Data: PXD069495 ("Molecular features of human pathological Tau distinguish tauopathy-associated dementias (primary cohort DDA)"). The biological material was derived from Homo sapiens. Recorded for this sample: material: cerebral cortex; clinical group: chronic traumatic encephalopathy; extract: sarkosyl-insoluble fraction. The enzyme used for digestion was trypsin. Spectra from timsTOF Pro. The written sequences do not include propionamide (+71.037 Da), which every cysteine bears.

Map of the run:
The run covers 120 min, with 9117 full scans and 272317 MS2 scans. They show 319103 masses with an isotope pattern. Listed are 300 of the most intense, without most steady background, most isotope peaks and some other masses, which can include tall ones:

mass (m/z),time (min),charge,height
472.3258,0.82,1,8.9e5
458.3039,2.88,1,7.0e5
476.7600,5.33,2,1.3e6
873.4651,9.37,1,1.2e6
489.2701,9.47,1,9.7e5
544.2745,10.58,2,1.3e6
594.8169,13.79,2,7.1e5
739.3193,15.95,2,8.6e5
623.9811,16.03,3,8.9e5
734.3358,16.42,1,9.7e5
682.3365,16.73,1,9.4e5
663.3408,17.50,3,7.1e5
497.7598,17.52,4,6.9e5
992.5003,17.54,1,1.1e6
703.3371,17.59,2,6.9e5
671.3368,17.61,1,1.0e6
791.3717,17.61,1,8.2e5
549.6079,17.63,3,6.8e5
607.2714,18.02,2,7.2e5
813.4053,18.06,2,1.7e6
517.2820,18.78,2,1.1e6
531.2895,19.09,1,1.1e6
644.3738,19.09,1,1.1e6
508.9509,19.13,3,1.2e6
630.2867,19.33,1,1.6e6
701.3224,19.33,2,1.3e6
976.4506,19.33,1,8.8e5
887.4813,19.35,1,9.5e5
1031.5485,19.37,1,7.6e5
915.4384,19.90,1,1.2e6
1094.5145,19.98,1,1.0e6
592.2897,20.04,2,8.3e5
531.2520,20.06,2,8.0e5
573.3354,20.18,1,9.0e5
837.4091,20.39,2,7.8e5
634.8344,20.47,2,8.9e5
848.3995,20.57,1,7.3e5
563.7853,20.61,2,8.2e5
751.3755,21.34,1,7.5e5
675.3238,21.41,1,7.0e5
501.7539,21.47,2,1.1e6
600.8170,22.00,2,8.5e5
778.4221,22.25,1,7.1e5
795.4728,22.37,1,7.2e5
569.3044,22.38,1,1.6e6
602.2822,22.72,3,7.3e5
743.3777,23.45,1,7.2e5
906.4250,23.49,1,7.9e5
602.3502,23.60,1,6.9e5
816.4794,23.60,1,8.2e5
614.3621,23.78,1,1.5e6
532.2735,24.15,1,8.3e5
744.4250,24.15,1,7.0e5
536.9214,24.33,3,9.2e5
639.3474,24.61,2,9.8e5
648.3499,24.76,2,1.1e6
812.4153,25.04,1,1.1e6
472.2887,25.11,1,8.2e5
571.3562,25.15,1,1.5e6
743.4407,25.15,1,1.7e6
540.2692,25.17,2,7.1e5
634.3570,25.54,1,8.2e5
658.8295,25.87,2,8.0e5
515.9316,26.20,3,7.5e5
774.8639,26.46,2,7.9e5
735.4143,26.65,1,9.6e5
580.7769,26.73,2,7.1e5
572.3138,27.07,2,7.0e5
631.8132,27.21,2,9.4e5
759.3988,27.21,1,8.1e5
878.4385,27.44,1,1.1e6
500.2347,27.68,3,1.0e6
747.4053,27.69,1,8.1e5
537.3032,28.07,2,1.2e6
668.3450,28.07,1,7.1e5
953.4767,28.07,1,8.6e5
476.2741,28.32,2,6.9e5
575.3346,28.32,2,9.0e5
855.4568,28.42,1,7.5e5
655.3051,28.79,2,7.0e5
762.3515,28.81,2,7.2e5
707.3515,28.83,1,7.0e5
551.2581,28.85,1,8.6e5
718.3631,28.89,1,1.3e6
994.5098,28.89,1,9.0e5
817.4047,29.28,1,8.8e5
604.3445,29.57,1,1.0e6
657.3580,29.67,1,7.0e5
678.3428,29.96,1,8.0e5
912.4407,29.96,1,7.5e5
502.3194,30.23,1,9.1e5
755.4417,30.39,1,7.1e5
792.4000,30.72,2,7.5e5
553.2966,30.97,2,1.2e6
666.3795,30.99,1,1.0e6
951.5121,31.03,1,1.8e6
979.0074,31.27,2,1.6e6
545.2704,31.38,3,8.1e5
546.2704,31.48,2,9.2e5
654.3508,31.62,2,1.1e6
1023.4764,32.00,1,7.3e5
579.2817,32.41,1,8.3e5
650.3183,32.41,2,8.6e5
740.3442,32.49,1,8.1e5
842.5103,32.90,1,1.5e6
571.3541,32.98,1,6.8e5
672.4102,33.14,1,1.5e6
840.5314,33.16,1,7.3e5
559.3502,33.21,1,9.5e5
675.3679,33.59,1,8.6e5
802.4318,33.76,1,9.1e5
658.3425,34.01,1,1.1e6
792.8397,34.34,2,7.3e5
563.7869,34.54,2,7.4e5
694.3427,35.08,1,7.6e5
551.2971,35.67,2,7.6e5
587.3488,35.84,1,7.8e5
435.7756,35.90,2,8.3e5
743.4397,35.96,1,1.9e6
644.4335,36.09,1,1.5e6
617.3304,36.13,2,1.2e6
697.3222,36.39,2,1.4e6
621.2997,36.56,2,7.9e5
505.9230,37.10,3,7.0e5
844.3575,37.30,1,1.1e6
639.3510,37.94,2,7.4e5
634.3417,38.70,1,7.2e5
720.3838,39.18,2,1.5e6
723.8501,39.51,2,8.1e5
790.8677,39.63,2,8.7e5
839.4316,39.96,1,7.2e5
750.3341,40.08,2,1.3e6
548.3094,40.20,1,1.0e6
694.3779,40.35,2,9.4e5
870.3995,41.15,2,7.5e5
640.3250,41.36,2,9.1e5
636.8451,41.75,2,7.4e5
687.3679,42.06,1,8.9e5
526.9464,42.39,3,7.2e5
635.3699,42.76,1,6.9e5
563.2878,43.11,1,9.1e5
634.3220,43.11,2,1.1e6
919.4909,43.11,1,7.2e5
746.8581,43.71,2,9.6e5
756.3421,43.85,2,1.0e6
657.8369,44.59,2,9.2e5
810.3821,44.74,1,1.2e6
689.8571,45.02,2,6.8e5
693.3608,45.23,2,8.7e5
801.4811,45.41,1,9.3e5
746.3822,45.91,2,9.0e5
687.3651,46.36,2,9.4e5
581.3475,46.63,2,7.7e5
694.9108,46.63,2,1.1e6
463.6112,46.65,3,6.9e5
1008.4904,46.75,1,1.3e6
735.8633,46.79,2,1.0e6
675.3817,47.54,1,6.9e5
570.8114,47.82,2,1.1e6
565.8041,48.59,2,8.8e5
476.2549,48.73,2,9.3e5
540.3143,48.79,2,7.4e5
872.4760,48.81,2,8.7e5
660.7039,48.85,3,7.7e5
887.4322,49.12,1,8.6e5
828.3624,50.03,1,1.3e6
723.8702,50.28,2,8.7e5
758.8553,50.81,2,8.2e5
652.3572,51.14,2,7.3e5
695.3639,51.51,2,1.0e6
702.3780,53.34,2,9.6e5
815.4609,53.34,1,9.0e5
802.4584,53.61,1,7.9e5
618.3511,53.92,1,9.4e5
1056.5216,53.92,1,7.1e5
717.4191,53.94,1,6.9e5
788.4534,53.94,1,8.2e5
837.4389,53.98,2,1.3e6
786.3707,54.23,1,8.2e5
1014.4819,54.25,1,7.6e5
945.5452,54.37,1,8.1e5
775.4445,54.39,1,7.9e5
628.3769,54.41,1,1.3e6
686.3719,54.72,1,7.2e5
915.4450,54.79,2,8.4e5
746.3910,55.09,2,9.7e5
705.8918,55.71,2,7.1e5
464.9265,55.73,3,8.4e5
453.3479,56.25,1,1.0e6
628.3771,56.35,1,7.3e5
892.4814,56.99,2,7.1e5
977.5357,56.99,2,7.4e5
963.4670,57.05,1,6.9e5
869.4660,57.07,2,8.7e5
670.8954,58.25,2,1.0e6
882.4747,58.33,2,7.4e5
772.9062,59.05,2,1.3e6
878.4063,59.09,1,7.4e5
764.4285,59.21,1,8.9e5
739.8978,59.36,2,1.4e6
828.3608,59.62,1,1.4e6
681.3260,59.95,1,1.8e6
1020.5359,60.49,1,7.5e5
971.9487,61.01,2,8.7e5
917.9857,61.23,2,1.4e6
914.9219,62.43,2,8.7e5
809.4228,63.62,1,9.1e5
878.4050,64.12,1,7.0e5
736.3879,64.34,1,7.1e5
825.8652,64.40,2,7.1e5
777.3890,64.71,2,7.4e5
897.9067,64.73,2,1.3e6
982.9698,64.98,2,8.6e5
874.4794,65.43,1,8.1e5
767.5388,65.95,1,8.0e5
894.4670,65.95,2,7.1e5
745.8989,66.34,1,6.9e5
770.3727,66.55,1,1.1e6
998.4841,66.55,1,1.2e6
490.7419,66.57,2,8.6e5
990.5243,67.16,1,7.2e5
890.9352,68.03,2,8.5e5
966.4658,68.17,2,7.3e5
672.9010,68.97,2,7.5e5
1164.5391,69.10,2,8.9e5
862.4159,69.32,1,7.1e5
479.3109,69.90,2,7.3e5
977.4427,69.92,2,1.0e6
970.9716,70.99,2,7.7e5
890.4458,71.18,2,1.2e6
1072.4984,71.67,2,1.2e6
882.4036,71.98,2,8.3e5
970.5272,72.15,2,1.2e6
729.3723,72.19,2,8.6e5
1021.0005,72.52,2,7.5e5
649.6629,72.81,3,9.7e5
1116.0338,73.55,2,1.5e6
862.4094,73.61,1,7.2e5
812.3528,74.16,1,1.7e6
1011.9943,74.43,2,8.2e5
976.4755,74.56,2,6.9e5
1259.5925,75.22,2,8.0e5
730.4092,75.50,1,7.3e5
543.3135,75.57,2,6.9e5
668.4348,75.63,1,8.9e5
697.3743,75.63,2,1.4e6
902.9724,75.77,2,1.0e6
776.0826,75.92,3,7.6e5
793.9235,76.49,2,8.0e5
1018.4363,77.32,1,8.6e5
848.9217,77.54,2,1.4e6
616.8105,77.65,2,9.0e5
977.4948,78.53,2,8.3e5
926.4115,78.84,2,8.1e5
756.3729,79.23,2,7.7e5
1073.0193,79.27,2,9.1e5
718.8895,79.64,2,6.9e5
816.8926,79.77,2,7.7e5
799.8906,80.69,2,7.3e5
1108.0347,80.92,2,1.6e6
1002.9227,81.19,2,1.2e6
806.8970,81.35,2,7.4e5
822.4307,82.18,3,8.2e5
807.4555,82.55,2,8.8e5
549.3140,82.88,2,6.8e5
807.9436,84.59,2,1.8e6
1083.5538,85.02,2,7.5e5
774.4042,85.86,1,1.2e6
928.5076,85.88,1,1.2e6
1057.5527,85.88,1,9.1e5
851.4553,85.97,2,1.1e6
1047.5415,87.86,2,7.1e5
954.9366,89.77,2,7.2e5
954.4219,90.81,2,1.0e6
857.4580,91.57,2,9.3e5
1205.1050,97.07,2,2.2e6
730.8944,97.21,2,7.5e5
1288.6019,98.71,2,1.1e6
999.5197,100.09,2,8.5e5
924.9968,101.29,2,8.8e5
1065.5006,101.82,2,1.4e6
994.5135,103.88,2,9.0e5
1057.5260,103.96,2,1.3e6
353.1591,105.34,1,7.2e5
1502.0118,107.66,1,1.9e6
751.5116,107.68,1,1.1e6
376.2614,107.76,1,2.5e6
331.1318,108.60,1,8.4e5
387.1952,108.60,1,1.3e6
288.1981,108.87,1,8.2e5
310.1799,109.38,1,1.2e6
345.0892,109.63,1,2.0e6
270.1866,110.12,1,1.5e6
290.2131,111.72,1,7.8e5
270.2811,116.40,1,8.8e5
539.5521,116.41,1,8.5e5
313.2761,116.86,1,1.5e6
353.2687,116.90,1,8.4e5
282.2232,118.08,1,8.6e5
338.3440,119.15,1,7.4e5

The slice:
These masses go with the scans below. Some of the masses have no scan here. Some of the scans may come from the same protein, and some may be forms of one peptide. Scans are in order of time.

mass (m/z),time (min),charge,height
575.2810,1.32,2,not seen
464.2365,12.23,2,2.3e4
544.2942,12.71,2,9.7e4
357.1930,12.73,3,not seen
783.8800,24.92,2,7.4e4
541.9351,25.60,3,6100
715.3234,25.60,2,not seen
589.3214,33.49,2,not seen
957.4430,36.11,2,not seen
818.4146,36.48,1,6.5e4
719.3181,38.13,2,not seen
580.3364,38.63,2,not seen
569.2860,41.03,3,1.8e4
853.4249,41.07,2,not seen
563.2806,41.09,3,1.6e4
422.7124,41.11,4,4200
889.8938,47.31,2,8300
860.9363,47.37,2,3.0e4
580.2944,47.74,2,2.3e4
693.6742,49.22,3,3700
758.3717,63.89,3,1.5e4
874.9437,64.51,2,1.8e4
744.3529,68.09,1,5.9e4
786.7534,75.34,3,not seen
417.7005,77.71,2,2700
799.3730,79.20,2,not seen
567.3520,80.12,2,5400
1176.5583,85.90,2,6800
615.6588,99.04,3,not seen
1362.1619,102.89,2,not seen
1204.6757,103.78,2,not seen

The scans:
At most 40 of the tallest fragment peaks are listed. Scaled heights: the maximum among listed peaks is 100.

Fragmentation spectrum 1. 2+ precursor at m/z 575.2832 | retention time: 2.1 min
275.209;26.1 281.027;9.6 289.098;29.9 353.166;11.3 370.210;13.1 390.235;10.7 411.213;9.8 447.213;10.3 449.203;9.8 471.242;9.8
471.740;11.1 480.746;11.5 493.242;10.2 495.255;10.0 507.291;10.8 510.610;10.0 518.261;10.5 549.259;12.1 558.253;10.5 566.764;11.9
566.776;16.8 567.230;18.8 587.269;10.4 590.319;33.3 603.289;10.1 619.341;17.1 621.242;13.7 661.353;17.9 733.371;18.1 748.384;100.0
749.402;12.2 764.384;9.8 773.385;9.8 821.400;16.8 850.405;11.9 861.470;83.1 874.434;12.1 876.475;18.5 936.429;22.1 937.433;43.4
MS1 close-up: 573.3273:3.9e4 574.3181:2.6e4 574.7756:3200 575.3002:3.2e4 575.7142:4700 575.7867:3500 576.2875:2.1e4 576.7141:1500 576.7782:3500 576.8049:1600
Proposed sequence: NCLSAAEDKK (99%)
From: Core histone macro-H2A.2 (MACROH2A2, Q9P0M6)
Peaks accounted for: 275.209 is y2, 289.098 is b2, 390.235 is y3, 518.261 is y9++, 566.764 is parent-NH3++, 590.319 is y5, 661.353 is y6, 748.384 is y7, 861.470 is y8

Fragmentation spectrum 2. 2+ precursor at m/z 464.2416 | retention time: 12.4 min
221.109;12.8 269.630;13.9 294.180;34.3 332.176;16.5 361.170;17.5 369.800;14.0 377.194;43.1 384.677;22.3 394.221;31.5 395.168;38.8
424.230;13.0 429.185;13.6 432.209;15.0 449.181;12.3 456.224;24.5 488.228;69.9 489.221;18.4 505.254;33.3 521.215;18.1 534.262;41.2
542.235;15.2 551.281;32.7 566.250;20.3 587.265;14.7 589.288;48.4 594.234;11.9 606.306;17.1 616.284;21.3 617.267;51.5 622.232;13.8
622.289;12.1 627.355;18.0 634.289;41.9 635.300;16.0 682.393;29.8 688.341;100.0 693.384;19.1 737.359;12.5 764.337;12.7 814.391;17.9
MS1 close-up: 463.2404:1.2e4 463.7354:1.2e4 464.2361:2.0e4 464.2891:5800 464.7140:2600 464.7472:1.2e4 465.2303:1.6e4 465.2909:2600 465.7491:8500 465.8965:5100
Proposed sequence: not identified

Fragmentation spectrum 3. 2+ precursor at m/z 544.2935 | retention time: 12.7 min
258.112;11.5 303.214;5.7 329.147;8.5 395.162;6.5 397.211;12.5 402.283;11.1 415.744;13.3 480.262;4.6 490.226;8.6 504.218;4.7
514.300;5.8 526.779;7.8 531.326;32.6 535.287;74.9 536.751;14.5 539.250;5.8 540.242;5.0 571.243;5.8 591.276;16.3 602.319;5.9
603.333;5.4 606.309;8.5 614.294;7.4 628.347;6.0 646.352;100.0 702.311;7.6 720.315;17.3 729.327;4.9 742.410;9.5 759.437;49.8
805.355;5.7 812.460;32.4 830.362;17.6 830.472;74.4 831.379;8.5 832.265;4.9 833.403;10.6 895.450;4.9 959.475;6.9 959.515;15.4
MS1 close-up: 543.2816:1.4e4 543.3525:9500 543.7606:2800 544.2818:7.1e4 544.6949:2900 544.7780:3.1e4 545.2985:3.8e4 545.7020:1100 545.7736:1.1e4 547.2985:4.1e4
Proposed sequence: QEAIDEVKR (99%)
From: Rab GTPase-binding effector protein 1 (RABEP1, Q15276)
Peaks accounted for: 258.112 is b2, 303.214 is y2, 329.147 is b3, 402.283 is y3, 415.744 is y7++, 480.262 is y8++, 514.300 is y4-NH3, 531.326 is y4, 535.287 is parent-H2O++, 539.250 is b5-H2O, 628.347 is y5-H2O, 646.352 is y5, 742.410 is y6-NH3, 759.437 is y6, 812.460 is y7-H2O, 830.472 is y7, 895.450 is b8-H2O, 959.515 is y8

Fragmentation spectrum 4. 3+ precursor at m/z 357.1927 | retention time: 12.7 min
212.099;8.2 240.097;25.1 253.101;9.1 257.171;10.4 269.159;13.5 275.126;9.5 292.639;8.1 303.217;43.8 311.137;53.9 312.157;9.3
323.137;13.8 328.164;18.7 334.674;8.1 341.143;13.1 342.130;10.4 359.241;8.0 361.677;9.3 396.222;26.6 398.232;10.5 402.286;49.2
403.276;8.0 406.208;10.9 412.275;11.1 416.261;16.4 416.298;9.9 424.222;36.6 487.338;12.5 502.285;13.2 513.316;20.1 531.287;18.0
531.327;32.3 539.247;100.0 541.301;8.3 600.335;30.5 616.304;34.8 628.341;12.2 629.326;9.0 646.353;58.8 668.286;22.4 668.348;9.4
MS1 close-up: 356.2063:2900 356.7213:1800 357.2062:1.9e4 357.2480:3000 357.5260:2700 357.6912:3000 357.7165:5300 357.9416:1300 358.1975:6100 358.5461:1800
Compared with scan 3, this peptide measures about 18.02 Da lighter. Recurring here: scan 3's y2, y3, y4 and y5. Shifted by that mass: scan 3's b2 to 240.097, b3 to 311.137.
Proposed sequence: QE[Dehydrated]AIDEVKR (85%)
From: Rab GTPase-binding effector protein 1 (RABEP1, Q15276)
Peaks accounted for: 240.097 is b2, 303.217 is y2, 311.137 is b3, 402.286 is y3, 406.208 is b4-H2O, 424.222 is b4, 513.316 is y4-H2O, 531.327 is y4, 539.247 is b5, 628.341 is y5-H2O, 629.326 is y5-NH3, 646.353 is y5, 668.286 is b6

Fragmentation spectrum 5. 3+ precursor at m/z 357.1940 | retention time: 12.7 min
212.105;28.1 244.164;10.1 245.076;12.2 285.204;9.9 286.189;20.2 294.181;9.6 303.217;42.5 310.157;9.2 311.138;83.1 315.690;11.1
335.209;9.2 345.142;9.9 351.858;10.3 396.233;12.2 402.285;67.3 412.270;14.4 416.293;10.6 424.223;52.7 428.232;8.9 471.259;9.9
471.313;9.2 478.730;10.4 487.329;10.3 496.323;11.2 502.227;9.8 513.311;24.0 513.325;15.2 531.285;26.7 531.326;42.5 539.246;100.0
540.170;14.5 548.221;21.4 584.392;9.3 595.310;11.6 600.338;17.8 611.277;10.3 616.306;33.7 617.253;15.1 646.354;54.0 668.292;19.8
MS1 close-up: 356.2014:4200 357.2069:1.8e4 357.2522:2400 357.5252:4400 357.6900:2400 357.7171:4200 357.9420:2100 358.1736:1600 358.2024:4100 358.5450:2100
The same precursor as scan 4 and at about the same time. Recurring here: that scan's b3, b4, b5, b6, y2, y3, y4 and y5.
Proposed sequence: QE[Dehydrated]AIDEVKR (85%)
From: Rab GTPase-binding effector protein 1 (RABEP1, Q15276)
Peaks accounted for: 212.105 is a2, 285.204 is y2-H2O, 286.189 is y2-NH3, 303.217 is y2, 311.138 is b3, 402.285 is y3, 424.223 is b4, 471.259 is y8++, 513.311 is y4-H2O, 531.326 is y4, 539.246 is b5, 646.354 is y5, 668.292 is b6

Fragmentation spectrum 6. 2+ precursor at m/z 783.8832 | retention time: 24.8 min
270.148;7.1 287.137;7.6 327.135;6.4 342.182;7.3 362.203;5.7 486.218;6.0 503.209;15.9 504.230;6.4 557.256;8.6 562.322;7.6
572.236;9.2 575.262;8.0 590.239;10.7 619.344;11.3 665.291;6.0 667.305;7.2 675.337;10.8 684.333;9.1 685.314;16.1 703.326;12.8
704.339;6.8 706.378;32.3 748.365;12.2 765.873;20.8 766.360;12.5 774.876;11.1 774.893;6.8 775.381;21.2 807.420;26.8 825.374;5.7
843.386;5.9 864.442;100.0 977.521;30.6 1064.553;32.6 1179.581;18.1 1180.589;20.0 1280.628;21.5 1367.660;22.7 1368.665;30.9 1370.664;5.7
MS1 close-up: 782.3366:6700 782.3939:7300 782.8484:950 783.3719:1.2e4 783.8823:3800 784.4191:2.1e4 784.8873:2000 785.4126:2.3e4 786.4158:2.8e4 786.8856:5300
Proposed sequence: AQSTDSLGTSGSLQSK (99%)
From: Rab GTPase-binding effector protein 1 (RABEP1, Q15276)
Peaks accounted for: 287.137 is b3, 362.203 is y3, 503.209 is b5, 562.322 is y5, 572.236 is b6-H2O, 590.239 is b6, 619.344 is y6, 675.337 is y14-H2O++, 684.333 is y14++, 685.314 is b7-H2O, 703.326 is b7, 706.378 is y7, 748.365 is y15++, 774.876 is parent-H2O++, 775.381 is parent-NH3++, 807.420 is y8, 843.386 is b9-H2O, 864.442 is y9, 977.521 is y10, 1064.553 is y11, 1179.581 is y12, 1180.589 is y12 M+1, 1280.628 is y13, 1367.660 is y14, 1368.665 is y14 M+1

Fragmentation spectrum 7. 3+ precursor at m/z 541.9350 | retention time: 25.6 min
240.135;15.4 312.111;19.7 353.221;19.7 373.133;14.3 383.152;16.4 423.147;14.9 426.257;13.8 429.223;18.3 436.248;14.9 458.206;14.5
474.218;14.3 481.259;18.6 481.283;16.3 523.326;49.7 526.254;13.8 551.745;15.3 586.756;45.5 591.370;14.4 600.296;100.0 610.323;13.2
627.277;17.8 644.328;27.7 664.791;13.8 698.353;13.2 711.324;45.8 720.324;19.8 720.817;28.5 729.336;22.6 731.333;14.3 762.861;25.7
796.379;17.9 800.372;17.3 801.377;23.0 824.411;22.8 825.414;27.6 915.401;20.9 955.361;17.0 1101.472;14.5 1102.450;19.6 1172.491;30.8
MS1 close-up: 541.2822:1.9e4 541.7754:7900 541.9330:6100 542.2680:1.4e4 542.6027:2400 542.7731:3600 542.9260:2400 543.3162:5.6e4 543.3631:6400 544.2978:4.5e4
Proposed sequence: VLT[Dehydrated]GVAGEDAECHAAK (85%)
From: Importin-7 (IPO7, O95373)
Peaks accounted for: 240.135 is internal T[Dehydrated]GV, 312.111 is internal CH, 353.221 is b4, 373.133 is internal AGED, 383.152 is internal CHA, 458.206 is y8++, 523.326 is b6, 586.756 is y11++, 600.296 is y5, 627.277 is y12-H2O++, 664.791 is y13++, 711.324 is y6-H2O, 729.336 is y6, 762.861 is y15++, 800.372 is y7, 824.411 is b9, 915.401 is y8, 1101.472 is y10, 1172.491 is y11

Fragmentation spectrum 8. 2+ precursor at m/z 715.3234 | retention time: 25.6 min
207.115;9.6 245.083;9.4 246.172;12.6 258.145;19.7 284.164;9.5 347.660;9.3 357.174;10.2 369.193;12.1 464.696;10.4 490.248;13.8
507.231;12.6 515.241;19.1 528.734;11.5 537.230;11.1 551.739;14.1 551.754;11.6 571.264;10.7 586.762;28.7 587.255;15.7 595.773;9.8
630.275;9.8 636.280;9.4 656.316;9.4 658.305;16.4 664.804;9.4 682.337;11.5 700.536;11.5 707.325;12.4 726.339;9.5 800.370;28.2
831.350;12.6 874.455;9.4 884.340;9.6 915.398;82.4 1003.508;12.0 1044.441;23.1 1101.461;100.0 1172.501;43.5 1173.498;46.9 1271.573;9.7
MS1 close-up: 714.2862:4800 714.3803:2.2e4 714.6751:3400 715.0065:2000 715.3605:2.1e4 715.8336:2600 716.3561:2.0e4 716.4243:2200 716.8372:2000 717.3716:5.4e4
Compared with scan 7, the neutral mass is about 194.15 Da lighter. Recurring here: scan 7's y7, y8, y10, y11, y11++ and y13++. Moved by the same mass: scan 7's b9 to 630.275 (b7 here).
Proposed sequence: TGVAGEDAECHAAK (99%)
From: Importin-7 (IPO7, O95373)
Peaks accounted for: 258.145 is b3, 357.174 is internal VAGE, 515.241 is b6, 586.762 is y11++, 630.275 is b7, 636.280 is y12++, 664.804 is y13++, 800.370 is y7, 915.398 is y8, 1044.441 is y9, 1101.461 is y10, 1172.501 is y11, 1173.498 is y11 M+1, 1271.573 is y12

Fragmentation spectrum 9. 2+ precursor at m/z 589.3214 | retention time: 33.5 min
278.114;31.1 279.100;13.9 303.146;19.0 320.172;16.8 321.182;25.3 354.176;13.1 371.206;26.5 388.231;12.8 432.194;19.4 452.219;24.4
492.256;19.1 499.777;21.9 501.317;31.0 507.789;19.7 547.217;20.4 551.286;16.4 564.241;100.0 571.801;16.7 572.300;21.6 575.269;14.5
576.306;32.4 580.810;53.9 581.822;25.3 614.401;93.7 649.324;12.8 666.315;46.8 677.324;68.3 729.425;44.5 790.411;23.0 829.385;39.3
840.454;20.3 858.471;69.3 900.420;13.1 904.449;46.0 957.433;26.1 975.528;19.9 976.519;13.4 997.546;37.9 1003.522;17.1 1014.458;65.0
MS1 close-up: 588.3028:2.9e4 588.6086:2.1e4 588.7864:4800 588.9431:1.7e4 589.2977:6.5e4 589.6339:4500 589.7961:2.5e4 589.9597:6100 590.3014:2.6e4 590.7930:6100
Proposed sequence: YREDIINVR (99%)
From: Rab GTPase-binding effector protein 1 (RABEP1, Q15276)
Peaks accounted for: 303.146 is b2-NH3, 320.172 is b2, 371.206 is y3-NH3, 388.231 is y3, 432.194 is b3-NH3, 501.317 is y4, 507.789 is y8++, 547.217 is b4-NH3, 564.241 is b4, 580.810 is parent-NH3++, 614.401 is y5, 677.324 is b5, 729.425 is y6, 790.411 is b6, 840.454 is y7-H2O, 858.471 is y7, 904.449 is b7, 975.528 is a8, 997.546 is y8-NH3, 1003.522 is b8

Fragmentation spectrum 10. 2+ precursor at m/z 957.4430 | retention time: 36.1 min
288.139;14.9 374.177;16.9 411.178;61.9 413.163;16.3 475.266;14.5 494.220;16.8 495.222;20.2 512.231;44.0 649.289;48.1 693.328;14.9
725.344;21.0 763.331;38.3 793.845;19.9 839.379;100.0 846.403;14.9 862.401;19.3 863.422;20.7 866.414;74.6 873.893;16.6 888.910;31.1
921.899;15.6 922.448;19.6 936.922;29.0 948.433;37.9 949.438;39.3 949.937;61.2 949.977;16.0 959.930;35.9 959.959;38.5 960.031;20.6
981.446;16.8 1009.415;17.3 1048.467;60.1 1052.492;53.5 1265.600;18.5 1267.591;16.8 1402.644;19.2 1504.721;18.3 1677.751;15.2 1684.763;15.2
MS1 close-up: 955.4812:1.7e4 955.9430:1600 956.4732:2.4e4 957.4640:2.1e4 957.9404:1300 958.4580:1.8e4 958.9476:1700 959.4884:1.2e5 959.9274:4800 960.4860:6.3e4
Proposed sequence: HVCTHNVADCAFLEGR (99%)
From: Plexin-A1 (PLXNA1, Q9UIW2)
Peaks accounted for: 411.178 is b3, 413.163 is internal CTH, 494.220 is b4-H2O, 512.231 is b4, 649.289 is b5, 693.328 is y12-NH3++, 763.331 is b6, 839.379 is y14++, 862.401 is b7, 866.414 is y7, 888.910 is y15++, 948.433 is parent-H2O++, 981.446 is y8, 1048.467 is b9, 1052.492 is y9, 1265.600 is y11, 1402.644 is y12, 1677.751 is y14

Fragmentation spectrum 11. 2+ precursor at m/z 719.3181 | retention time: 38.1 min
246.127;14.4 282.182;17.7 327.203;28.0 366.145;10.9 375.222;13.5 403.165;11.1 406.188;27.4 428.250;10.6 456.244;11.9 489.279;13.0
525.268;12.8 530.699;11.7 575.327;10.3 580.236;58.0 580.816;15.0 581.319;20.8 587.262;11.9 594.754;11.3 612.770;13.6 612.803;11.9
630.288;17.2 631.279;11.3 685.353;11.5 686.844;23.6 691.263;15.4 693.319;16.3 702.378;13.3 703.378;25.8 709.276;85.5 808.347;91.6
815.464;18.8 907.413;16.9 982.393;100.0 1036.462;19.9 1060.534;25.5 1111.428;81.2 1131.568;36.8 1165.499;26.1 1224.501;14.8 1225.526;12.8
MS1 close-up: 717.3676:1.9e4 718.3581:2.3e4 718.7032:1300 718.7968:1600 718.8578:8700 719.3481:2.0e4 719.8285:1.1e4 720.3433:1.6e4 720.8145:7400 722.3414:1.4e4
Proposed sequence: VNIECVECCGR (99%)
From: Transforming growth factor-beta receptor-associated protein 1 (TGFBRAP1, Q8WUH2)
Peaks accounted for: 327.203 is b3, 403.165 is internal ECV, 406.188 is y3, 428.250 is a4, 456.244 is b4, 580.236 is y4, 612.770 is y9++, 630.288 is b5, 691.263 is y5-H2O, 709.276 is y5, 808.347 is y6, 982.393 is y7, 1111.428 is y8, 1224.501 is y9

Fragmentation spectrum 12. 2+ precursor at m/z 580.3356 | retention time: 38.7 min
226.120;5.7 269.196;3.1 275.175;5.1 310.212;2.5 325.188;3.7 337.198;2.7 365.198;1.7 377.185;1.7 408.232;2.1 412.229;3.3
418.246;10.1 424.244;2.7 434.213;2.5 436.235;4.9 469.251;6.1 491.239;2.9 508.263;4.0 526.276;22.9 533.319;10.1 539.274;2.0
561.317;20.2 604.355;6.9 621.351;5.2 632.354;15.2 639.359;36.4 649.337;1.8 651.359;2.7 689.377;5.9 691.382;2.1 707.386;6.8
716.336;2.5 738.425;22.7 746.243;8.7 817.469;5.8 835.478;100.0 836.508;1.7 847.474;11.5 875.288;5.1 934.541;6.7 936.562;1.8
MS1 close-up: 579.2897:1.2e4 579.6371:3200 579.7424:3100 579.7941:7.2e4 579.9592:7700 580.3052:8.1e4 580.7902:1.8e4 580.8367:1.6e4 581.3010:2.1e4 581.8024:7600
Proposed sequence: QPVPFGLVRF (35%)
From: NADPH:adrenodoxin oxidoreductase, mitochondrial (FDXR, P22570), if the peptide is right
Peaks accounted for: 226.120 is b2, 325.188 is b3, 418.246 is y7++, 738.425 is y6, 835.478 is y7, 934.541 is y8

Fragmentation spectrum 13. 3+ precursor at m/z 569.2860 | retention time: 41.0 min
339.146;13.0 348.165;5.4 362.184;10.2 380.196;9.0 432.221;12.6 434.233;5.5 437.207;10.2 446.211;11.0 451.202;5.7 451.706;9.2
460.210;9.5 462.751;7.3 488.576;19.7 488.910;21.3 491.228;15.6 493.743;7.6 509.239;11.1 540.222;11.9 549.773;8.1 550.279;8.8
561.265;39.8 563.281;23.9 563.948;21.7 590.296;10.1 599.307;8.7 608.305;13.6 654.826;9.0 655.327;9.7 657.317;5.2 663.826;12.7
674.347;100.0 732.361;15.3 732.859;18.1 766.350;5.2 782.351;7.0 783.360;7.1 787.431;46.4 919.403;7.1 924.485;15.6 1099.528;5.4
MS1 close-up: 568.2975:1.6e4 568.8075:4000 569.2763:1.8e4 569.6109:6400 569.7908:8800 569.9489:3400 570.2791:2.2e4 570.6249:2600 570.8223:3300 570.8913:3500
Proposed sequence: ELHEVCHLLEQER (99%)
From: Rab GTPase-binding effector protein 1 (RABEP1, Q15276)
Peaks accounted for: 362.184 is b3-H2O, 380.196 is b3, 432.221 is y3, 451.202 is b7-H2O++, 460.210 is b7++, 462.751 is y7++, 488.576 is y11+++, 488.910 is y11+++ M+1, 491.228 is b4-H2O, 509.239 is b4, 540.222 is internal HEVC, 549.773 is y8++, 550.279 is y8++ M+1, 561.265 is y4, 563.281 is parent-H2O+++, 590.296 is b5-H2O, 599.307 is y9++, 608.305 is b5, 654.826 is y10-H2O++, 655.327 is y10-H2O++ M+1, 657.317 is y5-NH3, 663.826 is y10++, 674.347 is y5, 732.361 is y11++, 732.859 is y11++ M+1, 782.351 is b6, 787.431 is y6, 919.403 is b7, 924.485 is y7

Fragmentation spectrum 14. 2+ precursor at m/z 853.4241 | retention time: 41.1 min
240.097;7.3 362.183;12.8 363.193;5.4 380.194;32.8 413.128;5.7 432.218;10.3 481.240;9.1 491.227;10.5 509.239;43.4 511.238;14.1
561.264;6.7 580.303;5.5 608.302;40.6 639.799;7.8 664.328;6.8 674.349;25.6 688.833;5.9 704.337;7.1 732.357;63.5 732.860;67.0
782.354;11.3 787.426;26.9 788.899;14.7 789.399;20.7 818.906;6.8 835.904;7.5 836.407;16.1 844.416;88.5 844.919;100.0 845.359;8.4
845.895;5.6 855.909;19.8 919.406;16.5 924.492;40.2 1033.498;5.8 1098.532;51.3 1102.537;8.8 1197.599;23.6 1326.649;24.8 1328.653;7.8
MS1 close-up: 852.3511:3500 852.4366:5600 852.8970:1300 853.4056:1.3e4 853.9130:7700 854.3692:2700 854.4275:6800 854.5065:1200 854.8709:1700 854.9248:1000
Same neutral mass as scan 13, at another charge and at about the same time. The peaks in common include scan 13's b6, b7, y3, y4, y5, y6, y7 and y11++.
Proposed sequence: ELHEVCHLLEQER (99%)
From: Rab GTPase-binding effector protein 1 (RABEP1, Q15276)
Peaks accounted for: 362.183 is b3-H2O, 380.194 is b3, 432.218 is y3, 481.240 is a4, 491.227 is b4-H2O, 509.239 is b4, 561.264 is y4, 608.302 is b5, 674.349 is y5, 732.357 is y11++, 732.860 is y11++ M+1, 782.354 is b6, 787.426 is y6, 788.899 is y12++, 789.399 is y12++ M+1, 844.416 is parent-H2O++, 844.919 is parent-NH3++, 919.406 is b7, 924.492 is y7, 1098.532 is y8, 1197.599 is y9, 1326.649 is y10

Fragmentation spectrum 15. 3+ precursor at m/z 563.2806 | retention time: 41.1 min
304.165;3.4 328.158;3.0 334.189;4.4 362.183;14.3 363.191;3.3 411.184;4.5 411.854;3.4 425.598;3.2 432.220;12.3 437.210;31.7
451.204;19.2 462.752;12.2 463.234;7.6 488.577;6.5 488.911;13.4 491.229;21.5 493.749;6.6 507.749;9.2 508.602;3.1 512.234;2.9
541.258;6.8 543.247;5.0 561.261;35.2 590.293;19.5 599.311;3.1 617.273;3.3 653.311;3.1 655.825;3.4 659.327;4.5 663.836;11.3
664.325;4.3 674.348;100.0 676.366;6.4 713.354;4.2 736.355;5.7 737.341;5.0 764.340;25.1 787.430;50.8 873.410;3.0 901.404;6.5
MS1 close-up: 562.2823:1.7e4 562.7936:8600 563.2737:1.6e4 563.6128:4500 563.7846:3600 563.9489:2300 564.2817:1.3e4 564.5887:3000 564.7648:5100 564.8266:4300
Compared with scan 14, this peptide measures about 18.01 Da lighter. Shared peaks include scan 14's y3, y4, y5 and y6. Moved by the same mass: scan 14's b3 to 362.183, b4 to 491.229, b5 to 590.293, b6 to 764.340, b7 to 901.404.
Proposed sequence: [Glu->pyro-Glu]-ELHEVCHLLEQER (75%)
From: Rab GTPase-binding effector protein 1 (RABEP1, Q15276), if the peptide is right
Peaks accounted for: 304.165 is y2, 334.189 is a3, 362.183 is b3, 411.184 is internal VCH, 432.220 is y3, 451.204 is b7++, 462.752 is y7++, 463.234 is a4, 488.577 is y11+++, 491.229 is b4, 507.749 is b8++, 541.258 is y8-NH3++, 543.247 is y4-H2O, 561.261 is y4, 590.293 is b5, 599.311 is y9++, 663.836 is y10++, 674.348 is y5, 764.340 is b6, 787.430 is y6, 873.410 is a7, 901.404 is b7

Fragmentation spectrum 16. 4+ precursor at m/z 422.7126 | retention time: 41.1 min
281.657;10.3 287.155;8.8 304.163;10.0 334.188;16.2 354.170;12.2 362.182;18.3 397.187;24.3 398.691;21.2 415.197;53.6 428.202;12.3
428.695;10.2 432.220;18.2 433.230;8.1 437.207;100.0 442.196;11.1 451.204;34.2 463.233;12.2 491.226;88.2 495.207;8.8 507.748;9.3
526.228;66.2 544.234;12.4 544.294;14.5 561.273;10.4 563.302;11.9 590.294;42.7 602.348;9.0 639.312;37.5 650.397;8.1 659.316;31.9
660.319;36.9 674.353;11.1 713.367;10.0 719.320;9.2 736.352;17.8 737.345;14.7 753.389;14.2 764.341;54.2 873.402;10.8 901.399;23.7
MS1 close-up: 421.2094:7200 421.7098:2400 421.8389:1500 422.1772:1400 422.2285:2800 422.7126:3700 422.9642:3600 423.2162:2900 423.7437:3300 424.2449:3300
Relative to scan 14, this peptide measures about 18.01 Da lighter. The peaks in common include that scan's y3 and y5. Moved by the same mass: that scan's b3 to 362.182, b4 to 491.226, b5 to 590.294, b6 to 764.341, b7 to 901.399.
Proposed sequence: [Glu->pyro-Glu]-ELHEVCHLLEQER (75%)
From: Rab GTPase-binding effector protein 1 (RABEP1, Q15276), if the peptide is right
Peaks accounted for: 304.163 is y2, 334.188 is a3, 362.182 is b3, 415.197 is y3-NH3, 432.220 is y3, 442.196 is b7-H2O++, 451.204 is b7++, 463.233 is a4, 491.226 is b4, 507.748 is b8++, 544.234 is y4-NH3, 590.294 is b5, 674.353 is y5, 764.341 is b6, 873.402 is a7, 901.399 is b7

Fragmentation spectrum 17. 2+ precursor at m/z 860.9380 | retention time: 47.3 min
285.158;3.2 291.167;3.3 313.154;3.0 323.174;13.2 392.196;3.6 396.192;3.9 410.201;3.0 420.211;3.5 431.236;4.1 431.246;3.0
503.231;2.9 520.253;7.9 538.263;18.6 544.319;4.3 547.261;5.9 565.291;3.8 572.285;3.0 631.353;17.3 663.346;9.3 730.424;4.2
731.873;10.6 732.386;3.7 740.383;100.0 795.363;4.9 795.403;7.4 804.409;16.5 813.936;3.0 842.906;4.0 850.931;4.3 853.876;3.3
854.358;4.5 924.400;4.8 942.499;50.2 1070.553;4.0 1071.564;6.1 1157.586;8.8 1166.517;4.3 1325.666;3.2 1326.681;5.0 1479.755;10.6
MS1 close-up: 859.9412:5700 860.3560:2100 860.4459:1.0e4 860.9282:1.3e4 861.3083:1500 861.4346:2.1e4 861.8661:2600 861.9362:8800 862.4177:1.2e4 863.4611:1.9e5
Proposed sequence: [Acetyl]-AQPGPASQPDVSLQQR (99%)
From: Rab GTPase-binding effector protein 1 (RABEP1, Q15276)
Peaks accounted for: 323.174 is internal PGPA, 396.192 is b4, 410.201 is internal PGPAS, 431.236 is y3, 538.263 is internal PGPASQ, 544.319 is y4, 547.261 is b6-NH3, 631.353 is y5, 663.346 is y12++, 730.424 is y6, 731.873 is y14-NH3++, 740.383 is y14++, 795.403 is y15-H2O++, 804.409 is y15++, 942.499 is y8, 1070.553 is y9, 1157.586 is y10, 1325.666 is y12, 1326.681 is y12 M+1, 1479.755 is y14

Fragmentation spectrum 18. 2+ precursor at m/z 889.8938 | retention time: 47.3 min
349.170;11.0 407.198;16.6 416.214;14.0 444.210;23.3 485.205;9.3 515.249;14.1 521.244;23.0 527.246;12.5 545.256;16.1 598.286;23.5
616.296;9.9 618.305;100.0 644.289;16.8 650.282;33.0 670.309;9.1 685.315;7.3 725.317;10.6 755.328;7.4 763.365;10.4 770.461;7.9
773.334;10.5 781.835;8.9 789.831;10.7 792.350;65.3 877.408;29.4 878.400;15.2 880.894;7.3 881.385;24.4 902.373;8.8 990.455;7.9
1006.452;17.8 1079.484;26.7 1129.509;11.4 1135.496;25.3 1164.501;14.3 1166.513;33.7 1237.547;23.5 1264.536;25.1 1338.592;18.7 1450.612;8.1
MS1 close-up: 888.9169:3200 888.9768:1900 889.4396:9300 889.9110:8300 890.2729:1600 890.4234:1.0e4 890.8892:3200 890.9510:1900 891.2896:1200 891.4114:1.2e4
Proposed sequence: LSEGQEEENLENEMK (99%)
From: Rab GTPase-binding effector protein 1 (RABEP1, Q15276)
Peaks accounted for: 407.198 is y3, 515.249 is b5, 521.244 is y4, 616.296 is a6, 644.289 is b6, 650.282 is y5, 725.317 is y12++, 755.328 is b7-H2O, 763.365 is y6, 773.334 is b7, 789.831 is y13++, 877.408 is y7, 880.894 is parent-H2O++, 881.385 is parent-NH3++, 902.373 is b8, 1006.452 is y8, 1129.509 is b10, 1135.496 is y9, 1264.536 is y10

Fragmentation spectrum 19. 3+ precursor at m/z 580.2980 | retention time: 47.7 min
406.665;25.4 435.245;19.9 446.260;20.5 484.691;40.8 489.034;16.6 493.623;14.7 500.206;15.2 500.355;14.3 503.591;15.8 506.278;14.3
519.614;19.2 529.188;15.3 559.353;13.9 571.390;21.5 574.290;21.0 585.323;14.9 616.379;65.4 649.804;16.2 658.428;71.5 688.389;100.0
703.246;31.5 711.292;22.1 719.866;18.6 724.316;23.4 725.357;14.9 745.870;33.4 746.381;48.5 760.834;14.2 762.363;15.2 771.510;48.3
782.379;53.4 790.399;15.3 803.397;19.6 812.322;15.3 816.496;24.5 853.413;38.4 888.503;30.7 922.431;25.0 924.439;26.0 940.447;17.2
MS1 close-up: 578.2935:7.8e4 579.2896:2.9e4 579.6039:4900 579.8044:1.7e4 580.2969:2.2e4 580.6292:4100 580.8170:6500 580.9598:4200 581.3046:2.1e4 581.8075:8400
Proposed sequence: QSSEDS[Dehydrated]SHQISALVLR (5%) / QSSEDSS[Dehydrated]HQISALVLR (5%) / QS[Dehydrated]SEDSSHQISALVLR (5%) / QSS[Dehydrated]EDSSHQISALVLR (5%)
Same sequence; the site is what is uncertain.
From: Rab GTPase-binding effector protein 1 (RABEP1, Q15276), if the peptide is right
Peaks accounted for under the best match: 484.691 is b9++, 500.355 is y4, 529.188 is b5-H2O, 571.390 is y5, 574.290 is parent-H2O+++, 658.428 is y6, 703.246 is b7, 771.510 is y7

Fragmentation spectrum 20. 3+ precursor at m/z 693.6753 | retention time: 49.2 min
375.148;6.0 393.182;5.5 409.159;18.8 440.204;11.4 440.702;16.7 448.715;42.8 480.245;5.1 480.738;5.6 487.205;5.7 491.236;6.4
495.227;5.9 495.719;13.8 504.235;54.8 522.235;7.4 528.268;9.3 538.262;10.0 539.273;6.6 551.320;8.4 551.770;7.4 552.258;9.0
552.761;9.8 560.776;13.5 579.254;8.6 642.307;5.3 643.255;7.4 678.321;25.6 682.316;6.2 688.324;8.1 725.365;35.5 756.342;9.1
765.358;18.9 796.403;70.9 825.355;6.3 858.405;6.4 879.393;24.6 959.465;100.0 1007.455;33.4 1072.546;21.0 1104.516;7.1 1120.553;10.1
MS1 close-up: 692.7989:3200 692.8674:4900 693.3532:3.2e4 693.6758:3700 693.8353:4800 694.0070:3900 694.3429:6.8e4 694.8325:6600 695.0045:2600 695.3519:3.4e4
Proposed sequence: [Delta:H(2)C(2)]-KDHGDVSNQLYACYAIGK (80%)
From: V-type proton ATPase subunit B, kidney isoform (ATP6V1B1, P15313), if the peptide is right
Peaks accounted for: 440.204 is b8++, 480.245 is y8++, 495.227 is b9-H2O++, 495.719 is b9-NH3++, 504.235 is b9++, 528.268 is y9-NH3++, 551.320 is y5, 551.770 is b10-H2O++, 552.258 is b10-NH3++, 552.761 is b10-NH3++ M+1, 560.776 is b10++, 579.254 is b5, 642.307 is b11++, 678.321 is b6, 725.365 is y6, 756.342 is b13-NH3++, 765.358 is b7, 796.403 is y7, 879.393 is b8, 959.465 is y8, 1007.455 is b9, 1072.546 is y9, 1120.553 is b10

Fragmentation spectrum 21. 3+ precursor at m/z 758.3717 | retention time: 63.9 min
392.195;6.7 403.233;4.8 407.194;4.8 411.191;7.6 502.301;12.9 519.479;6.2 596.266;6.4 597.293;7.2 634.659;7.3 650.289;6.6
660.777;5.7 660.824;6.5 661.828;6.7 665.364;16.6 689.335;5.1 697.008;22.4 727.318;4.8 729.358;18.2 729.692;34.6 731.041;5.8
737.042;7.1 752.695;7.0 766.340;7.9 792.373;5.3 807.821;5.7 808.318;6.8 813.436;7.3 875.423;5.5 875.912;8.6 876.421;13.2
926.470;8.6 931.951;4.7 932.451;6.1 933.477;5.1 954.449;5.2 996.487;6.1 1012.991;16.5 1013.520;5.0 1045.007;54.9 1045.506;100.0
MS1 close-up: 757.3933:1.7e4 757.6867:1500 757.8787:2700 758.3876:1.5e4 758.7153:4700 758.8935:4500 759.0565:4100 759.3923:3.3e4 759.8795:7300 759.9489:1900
Proposed sequence: SPPELGERPDELGFVM[Oxidation]DNVR (90%)
From: Plexin-A1 (PLXNA1, Q9UIW2)
Peaks accounted for: 411.191 is b4, 650.289 is y5, 660.824 is b12++, 689.335 is b13++, 697.008 is y18+++, 729.358 is y19+++, 729.692 is y19+++ M+1, 752.695 is parent-NH3+++, 875.423 is y15++, 931.951 is y16++, 932.451 is y16++ M+1, 996.487 is y17++, 1045.007 is y18++, 1045.506 is y18++ M+1

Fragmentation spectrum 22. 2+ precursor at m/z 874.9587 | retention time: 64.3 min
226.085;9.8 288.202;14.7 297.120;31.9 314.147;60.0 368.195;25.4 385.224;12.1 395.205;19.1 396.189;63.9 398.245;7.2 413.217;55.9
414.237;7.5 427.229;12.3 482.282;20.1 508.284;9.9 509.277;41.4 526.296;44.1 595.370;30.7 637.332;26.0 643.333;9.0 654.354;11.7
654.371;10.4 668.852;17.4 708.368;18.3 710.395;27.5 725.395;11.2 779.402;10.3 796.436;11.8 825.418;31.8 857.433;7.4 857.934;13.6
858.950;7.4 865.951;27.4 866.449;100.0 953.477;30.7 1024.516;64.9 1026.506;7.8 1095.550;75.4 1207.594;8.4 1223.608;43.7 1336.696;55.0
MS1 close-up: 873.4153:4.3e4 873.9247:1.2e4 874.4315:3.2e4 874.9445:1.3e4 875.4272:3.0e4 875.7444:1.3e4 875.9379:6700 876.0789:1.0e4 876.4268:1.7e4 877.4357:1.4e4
Proposed sequence: QNAVLQAAQDDLGHLR (99%)
From: Rab GTPase-binding effector protein 1 (RABEP1, Q15276)
Peaks accounted for: 226.085 is b2-NH3, 288.202 is y2, 297.120 is b3-NH3, 314.147 is b3, 395.205 is b4-H2O, 396.189 is b4-NH3, 413.217 is b4, 482.282 is y4, 508.284 is b5-H2O, 509.277 is b5-NH3, 526.296 is b5, 595.370 is y5, 637.332 is b6-NH3, 654.354 is b6, 668.852 is y12++, 708.368 is b7-NH3, 710.395 is y6, 725.395 is b7, 779.402 is b8-NH3, 796.436 is b8, 825.418 is y7, 865.951 is parent-H2O++, 866.449 is parent-NH3++, 953.477 is y8, 1024.516 is y9, 1095.550 is y10, 1223.608 is y11, 1336.696 is y12

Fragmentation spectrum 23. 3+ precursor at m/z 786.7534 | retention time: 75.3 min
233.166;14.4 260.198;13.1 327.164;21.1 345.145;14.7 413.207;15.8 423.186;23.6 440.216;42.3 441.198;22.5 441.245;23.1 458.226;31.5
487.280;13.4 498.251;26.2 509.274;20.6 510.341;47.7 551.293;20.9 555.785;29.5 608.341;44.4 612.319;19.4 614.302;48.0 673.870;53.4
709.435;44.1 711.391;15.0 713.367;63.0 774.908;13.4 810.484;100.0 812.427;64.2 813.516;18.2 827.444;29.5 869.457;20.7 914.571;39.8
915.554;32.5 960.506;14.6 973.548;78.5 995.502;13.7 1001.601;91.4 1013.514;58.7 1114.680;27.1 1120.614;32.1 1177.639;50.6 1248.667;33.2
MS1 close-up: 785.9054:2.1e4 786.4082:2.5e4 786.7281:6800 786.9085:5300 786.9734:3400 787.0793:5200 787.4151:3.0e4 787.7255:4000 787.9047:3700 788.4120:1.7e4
Proposed sequence: TPQICVVGSGPAGFYTAQHLLK (95%)
From: NADPH:adrenodoxin oxidoreductase, mitochondrial (FDXR, P22570)
Peaks accounted for: 260.198 is y2, 327.164 is b3, 487.280 is y8++, 510.341 is y4, 612.319 is internal PQICV, 614.302 is b5, 709.435 is y6, 711.391 is internal PQICVV, 713.367 is b6, 810.484 is y7, 812.427 is b7, 869.457 is b8, 973.548 is y8, 995.502 is b10-H2O, 1013.514 is b10, 1120.614 is y9, 1177.639 is y10, 1248.667 is y11

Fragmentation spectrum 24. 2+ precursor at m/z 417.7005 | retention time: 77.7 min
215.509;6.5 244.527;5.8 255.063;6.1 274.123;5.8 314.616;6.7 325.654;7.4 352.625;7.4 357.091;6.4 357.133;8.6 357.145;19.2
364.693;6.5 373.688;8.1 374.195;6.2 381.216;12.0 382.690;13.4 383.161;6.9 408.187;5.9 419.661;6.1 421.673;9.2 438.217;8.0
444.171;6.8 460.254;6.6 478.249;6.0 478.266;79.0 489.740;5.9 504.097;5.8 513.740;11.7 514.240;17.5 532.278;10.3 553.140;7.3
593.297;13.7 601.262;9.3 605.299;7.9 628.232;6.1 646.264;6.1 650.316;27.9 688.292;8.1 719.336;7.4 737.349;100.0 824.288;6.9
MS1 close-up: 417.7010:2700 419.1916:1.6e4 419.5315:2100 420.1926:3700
Proposed sequence: PSGDPFSK (99%)
From: Rab GTPase-binding effector protein 1 (RABEP1, Q15276)
Peaks accounted for: 325.654 is y6++, 357.145 is b4, 381.216 is y3, 460.254 is y4-H2O, 478.266 is y4, 593.297 is y5, 601.262 is b6, 650.316 is y6, 688.292 is b7, 719.336 is y7-H2O, 737.349 is y7

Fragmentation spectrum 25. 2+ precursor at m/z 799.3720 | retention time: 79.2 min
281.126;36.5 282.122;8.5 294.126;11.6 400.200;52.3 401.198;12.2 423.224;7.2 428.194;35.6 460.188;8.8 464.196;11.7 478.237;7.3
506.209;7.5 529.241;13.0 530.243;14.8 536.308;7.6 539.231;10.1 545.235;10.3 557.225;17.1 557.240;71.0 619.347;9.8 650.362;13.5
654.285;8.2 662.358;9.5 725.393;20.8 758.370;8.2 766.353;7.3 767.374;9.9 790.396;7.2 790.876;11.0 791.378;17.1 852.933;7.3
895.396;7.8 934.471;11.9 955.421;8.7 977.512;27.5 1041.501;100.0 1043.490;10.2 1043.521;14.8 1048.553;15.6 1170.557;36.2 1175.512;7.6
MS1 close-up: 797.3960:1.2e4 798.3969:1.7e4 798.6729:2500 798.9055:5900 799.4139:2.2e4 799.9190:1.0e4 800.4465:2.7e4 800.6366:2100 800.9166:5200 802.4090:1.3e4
Proposed sequence: unidentified

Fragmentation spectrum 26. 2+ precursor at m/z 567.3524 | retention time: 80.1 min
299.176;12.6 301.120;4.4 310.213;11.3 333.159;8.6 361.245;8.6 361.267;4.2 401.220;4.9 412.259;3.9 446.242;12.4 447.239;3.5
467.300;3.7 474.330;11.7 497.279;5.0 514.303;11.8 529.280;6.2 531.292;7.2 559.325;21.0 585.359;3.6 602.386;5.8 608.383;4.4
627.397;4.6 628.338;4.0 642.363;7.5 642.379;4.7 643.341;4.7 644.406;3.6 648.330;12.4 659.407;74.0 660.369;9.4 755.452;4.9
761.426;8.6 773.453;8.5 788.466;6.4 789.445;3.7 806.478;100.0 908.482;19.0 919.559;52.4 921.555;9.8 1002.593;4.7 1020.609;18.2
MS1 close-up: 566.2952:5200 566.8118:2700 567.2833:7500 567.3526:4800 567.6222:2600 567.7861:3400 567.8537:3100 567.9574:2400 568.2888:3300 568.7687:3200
Proposed sequence: LTLFGQLLTK (99%)
From: Plexin-A1 (PLXNA1, Q9UIW2)
Peaks accounted for: 310.213 is b3-H2O, 361.245 is y3, 446.242 is internal LFGQ, 474.330 is y4, 514.303 is b5-H2O, 585.359 is y5-NH3, 602.386 is y5, 642.363 is b6-H2O, 642.379 is y6-NH3, 643.341 is b6-NH3, 659.407 is y6, 660.369 is b6, 755.452 is b7-H2O, 773.453 is b7, 788.466 is y7-H2O, 789.445 is y7-NH3, 806.478 is y7, 919.559 is y8, 1002.593 is y9-H2O, 1020.609 is y9

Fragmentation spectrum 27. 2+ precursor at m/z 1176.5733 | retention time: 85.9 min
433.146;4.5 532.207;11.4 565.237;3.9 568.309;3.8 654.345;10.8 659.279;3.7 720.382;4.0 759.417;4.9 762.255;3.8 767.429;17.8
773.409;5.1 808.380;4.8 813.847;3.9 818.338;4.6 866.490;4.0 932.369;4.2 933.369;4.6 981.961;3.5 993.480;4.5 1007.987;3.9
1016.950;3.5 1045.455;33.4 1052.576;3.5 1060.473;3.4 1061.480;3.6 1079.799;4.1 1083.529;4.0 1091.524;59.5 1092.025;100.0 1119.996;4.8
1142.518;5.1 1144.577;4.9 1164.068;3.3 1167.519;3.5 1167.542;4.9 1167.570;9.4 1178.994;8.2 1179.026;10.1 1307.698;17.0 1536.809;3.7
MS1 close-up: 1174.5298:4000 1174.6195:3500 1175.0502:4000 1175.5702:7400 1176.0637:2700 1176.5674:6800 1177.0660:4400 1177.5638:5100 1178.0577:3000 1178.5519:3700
Proposed sequence: AVPTGDM[Oxidation]EDLPCGLVLSSIGYK (90%)
From: NADPH:adrenodoxin oxidoreductase, mitochondrial (FDXR, P22570)
Peaks accounted for: 654.345 is y6, 759.417 is y14-H2O++, 767.429 is y7, 866.490 is y8, 932.369 is b9, 933.369 is b9 M+1, 1045.455 is b10, 1091.524 is y20++, 1092.025 is y20++ M+1, 1142.518 is b11, 1144.577 is parent-CH4SO++, 1167.570 is parent-H2O++, 1307.698 is y12

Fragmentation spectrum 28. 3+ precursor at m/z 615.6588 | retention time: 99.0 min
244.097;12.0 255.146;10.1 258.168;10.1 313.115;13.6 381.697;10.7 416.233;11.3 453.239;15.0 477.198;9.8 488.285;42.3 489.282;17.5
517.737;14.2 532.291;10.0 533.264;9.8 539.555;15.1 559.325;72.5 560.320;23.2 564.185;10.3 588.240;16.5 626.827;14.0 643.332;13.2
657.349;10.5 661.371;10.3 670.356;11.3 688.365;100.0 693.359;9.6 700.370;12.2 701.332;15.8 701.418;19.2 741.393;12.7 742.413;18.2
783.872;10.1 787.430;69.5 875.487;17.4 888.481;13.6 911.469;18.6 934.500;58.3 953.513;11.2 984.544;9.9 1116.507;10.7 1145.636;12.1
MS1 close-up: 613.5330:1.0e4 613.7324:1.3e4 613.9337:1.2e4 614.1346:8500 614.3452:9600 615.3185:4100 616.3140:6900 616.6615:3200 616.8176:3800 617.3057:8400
Proposed sequence: GIDQCIPLFVEAALER (90%)
From: Importin-7 (IPO7, O95373)
Peaks accounted for: 488.285 is y4, 559.325 is y5, 588.240 is b5, 670.356 is y6-H2O, 688.365 is y6, 701.332 is b6, 787.430 is y7, 911.469 is b8, 934.500 is y8

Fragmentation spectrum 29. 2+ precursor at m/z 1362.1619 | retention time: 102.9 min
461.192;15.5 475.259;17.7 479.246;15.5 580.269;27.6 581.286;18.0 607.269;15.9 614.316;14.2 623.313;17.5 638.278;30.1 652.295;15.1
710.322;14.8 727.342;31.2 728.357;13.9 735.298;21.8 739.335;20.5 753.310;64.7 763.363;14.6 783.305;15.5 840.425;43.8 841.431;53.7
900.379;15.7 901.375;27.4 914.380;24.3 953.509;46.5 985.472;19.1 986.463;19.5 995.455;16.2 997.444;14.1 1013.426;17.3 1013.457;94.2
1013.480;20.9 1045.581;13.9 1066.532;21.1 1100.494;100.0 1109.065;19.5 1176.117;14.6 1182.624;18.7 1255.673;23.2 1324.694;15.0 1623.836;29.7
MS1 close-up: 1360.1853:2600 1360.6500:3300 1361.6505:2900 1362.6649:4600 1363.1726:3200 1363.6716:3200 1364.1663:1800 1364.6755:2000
Proposed sequence: FDVFEDFISPTTAAQTLLFTACSK (90%)
From: Importin-7 (IPO7, O95373)
Peaks accounted for: 580.269 is y5, 638.278 is b5, 710.322 is y6-NH3, 727.342 is y6, 735.298 is b6-H2O, 753.310 is b6, 840.425 is y7, 900.379 is b7, 953.509 is y8, 995.455 is b8-H2O, 1013.457 is b8, 1100.494 is b9, 1182.624 is y10, 1324.694 is y12, 1623.836 is y15

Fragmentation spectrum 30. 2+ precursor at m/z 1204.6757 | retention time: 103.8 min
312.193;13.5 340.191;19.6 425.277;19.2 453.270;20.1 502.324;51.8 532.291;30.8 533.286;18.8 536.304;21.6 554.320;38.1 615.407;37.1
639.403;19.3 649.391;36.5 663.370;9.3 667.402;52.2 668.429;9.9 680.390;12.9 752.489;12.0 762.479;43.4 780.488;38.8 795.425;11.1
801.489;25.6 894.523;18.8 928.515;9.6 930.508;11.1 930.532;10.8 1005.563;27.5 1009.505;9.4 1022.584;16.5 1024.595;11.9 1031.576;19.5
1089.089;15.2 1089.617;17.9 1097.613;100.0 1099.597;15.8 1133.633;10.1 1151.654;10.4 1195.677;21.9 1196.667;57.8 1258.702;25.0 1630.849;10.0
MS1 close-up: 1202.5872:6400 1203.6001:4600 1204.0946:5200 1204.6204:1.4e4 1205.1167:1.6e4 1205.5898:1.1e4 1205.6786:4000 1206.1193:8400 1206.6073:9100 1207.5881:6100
Proposed sequence: TLPLELINQQNLTEWIEILK (99%)
From: Importin-7 (IPO7, O95373)
Peaks accounted for: 312.193 is b3, 425.277 is b4, 453.270 is internal LPLE, 502.324 is y4, 536.304 is b5-H2O, 554.320 is b5, 615.407 is y5, 649.391 is b6-H2O, 667.402 is b6, 752.489 is a7, 762.479 is b7-H2O, 780.488 is b7, 801.489 is y6, 894.523 is b8, 930.532 is y7, 1005.563 is b9-NH3, 1022.584 is b9, 1031.576 is y8, 1089.089 is y18-NH3++, 1097.613 is y18++, 1133.633 is b10-NH3, 1195.677 is parent-H2O++, 1258.702 is y10

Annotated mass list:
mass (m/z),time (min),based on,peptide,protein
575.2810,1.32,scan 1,NCLSAAEDKK,MACROH2A2
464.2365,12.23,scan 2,unlabelled,-
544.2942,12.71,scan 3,QEAIDEVKR,RABEP1
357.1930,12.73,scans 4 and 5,QE[Dehydrated]AIDEVKR,RABEP1
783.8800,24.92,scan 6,AQSTDSLGTSGSLQSK,RABEP1
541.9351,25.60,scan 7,VLT[Dehydrated]GVAGEDAECHAAK,IPO7
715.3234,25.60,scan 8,TGVAGEDAECHAAK,IPO7
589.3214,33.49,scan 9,YREDIINVR,RABEP1
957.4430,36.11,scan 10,HVCTHNVADCAFLEGR,PLXNA1
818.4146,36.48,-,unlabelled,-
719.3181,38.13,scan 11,VNIECVECCGR,TGFBRAP1
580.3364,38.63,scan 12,QPVPFGLVRF (only a guess),"FDXR, if the peptide is right"
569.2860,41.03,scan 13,ELHEVCHLLEQER,RABEP1
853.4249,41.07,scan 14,ELHEVCHLLEQER,RABEP1
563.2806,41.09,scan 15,[Glu->pyro-Glu]-ELHEVCHLLEQER (uncertain),"RABEP1, if the peptide is right"
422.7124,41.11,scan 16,[Glu->pyro-Glu]-ELHEVCHLLEQER (uncertain),"RABEP1, if the peptide is right"
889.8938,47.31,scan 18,LSEGQEEENLENEMK,RABEP1
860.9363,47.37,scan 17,[Acetyl]-AQPGPASQPDVSLQQR,RABEP1
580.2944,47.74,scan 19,QSSEDS[Dehydrated]SHQISALVLR (only a guess),"RABEP1, if the peptide is right"
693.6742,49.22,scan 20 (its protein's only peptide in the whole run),[Delta:H(2)C(2)]-KDHGDVSNQLYACYAIGK (uncertain),"ATP6V1B1, if the peptide is right (rests on one peptide)"
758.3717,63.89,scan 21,SPPELGERPDELGFVM[Oxidation]DNVR,PLXNA1
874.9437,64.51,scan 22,QNAVLQAAQDDLGHLR,RABEP1
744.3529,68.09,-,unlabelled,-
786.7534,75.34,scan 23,TPQICVVGSGPAGFYTAQHLLK,FDXR
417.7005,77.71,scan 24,PSGDPFSK,RABEP1
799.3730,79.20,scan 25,unlabelled,-
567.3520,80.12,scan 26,LTLFGQLLTK,PLXNA1
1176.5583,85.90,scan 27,AVPTGDM[Oxidation]EDLPCGLVLSSIGYK,FDXR
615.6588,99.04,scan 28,GIDQCIPLFVEAALER,IPO7
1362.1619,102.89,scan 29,FDVFEDFISPTTAAQTLLFTACSK,IPO7
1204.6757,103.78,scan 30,TLPLELINQQNLTEWIEILK,IPO7

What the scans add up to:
- Scans 3, 4, 5, 6, 9, 13, 14, 17, 18, 22 and 24: 8 peptides of Rab GTPase-binding effector protein 1 (RABEP1, Q15276). These scans cover residues 2-17, 60-75, 100-108, 161-175, 258-270, 385-392, 405-420 and 684-692 of its 862 residues. Scans 15, 16 and 19 may belong here too.
- Scans 7, 8, 28, 29 and 30: 5 peptides of Importin-7 (IPO7, O95373). These scans cover residues 214-233, 380-403, 725-740 and 753-768 of its 1038 residues.
- Scans 10, 21 and 26: 3 peptides of Plexin-A1 (PLXNA1, Q9UIW2). These scans cover residues 684-699, 1115-1134 and 1355-1364 of its 1896 residues.
- Scans 23 and 27: 2 peptides of NADPH:adrenodoxin oxidoreductase, mitochondrial (FDXR, P22570). These scans cover residues 38-59 and 342-363 of its 491 residues. Scan 12 may belong here too.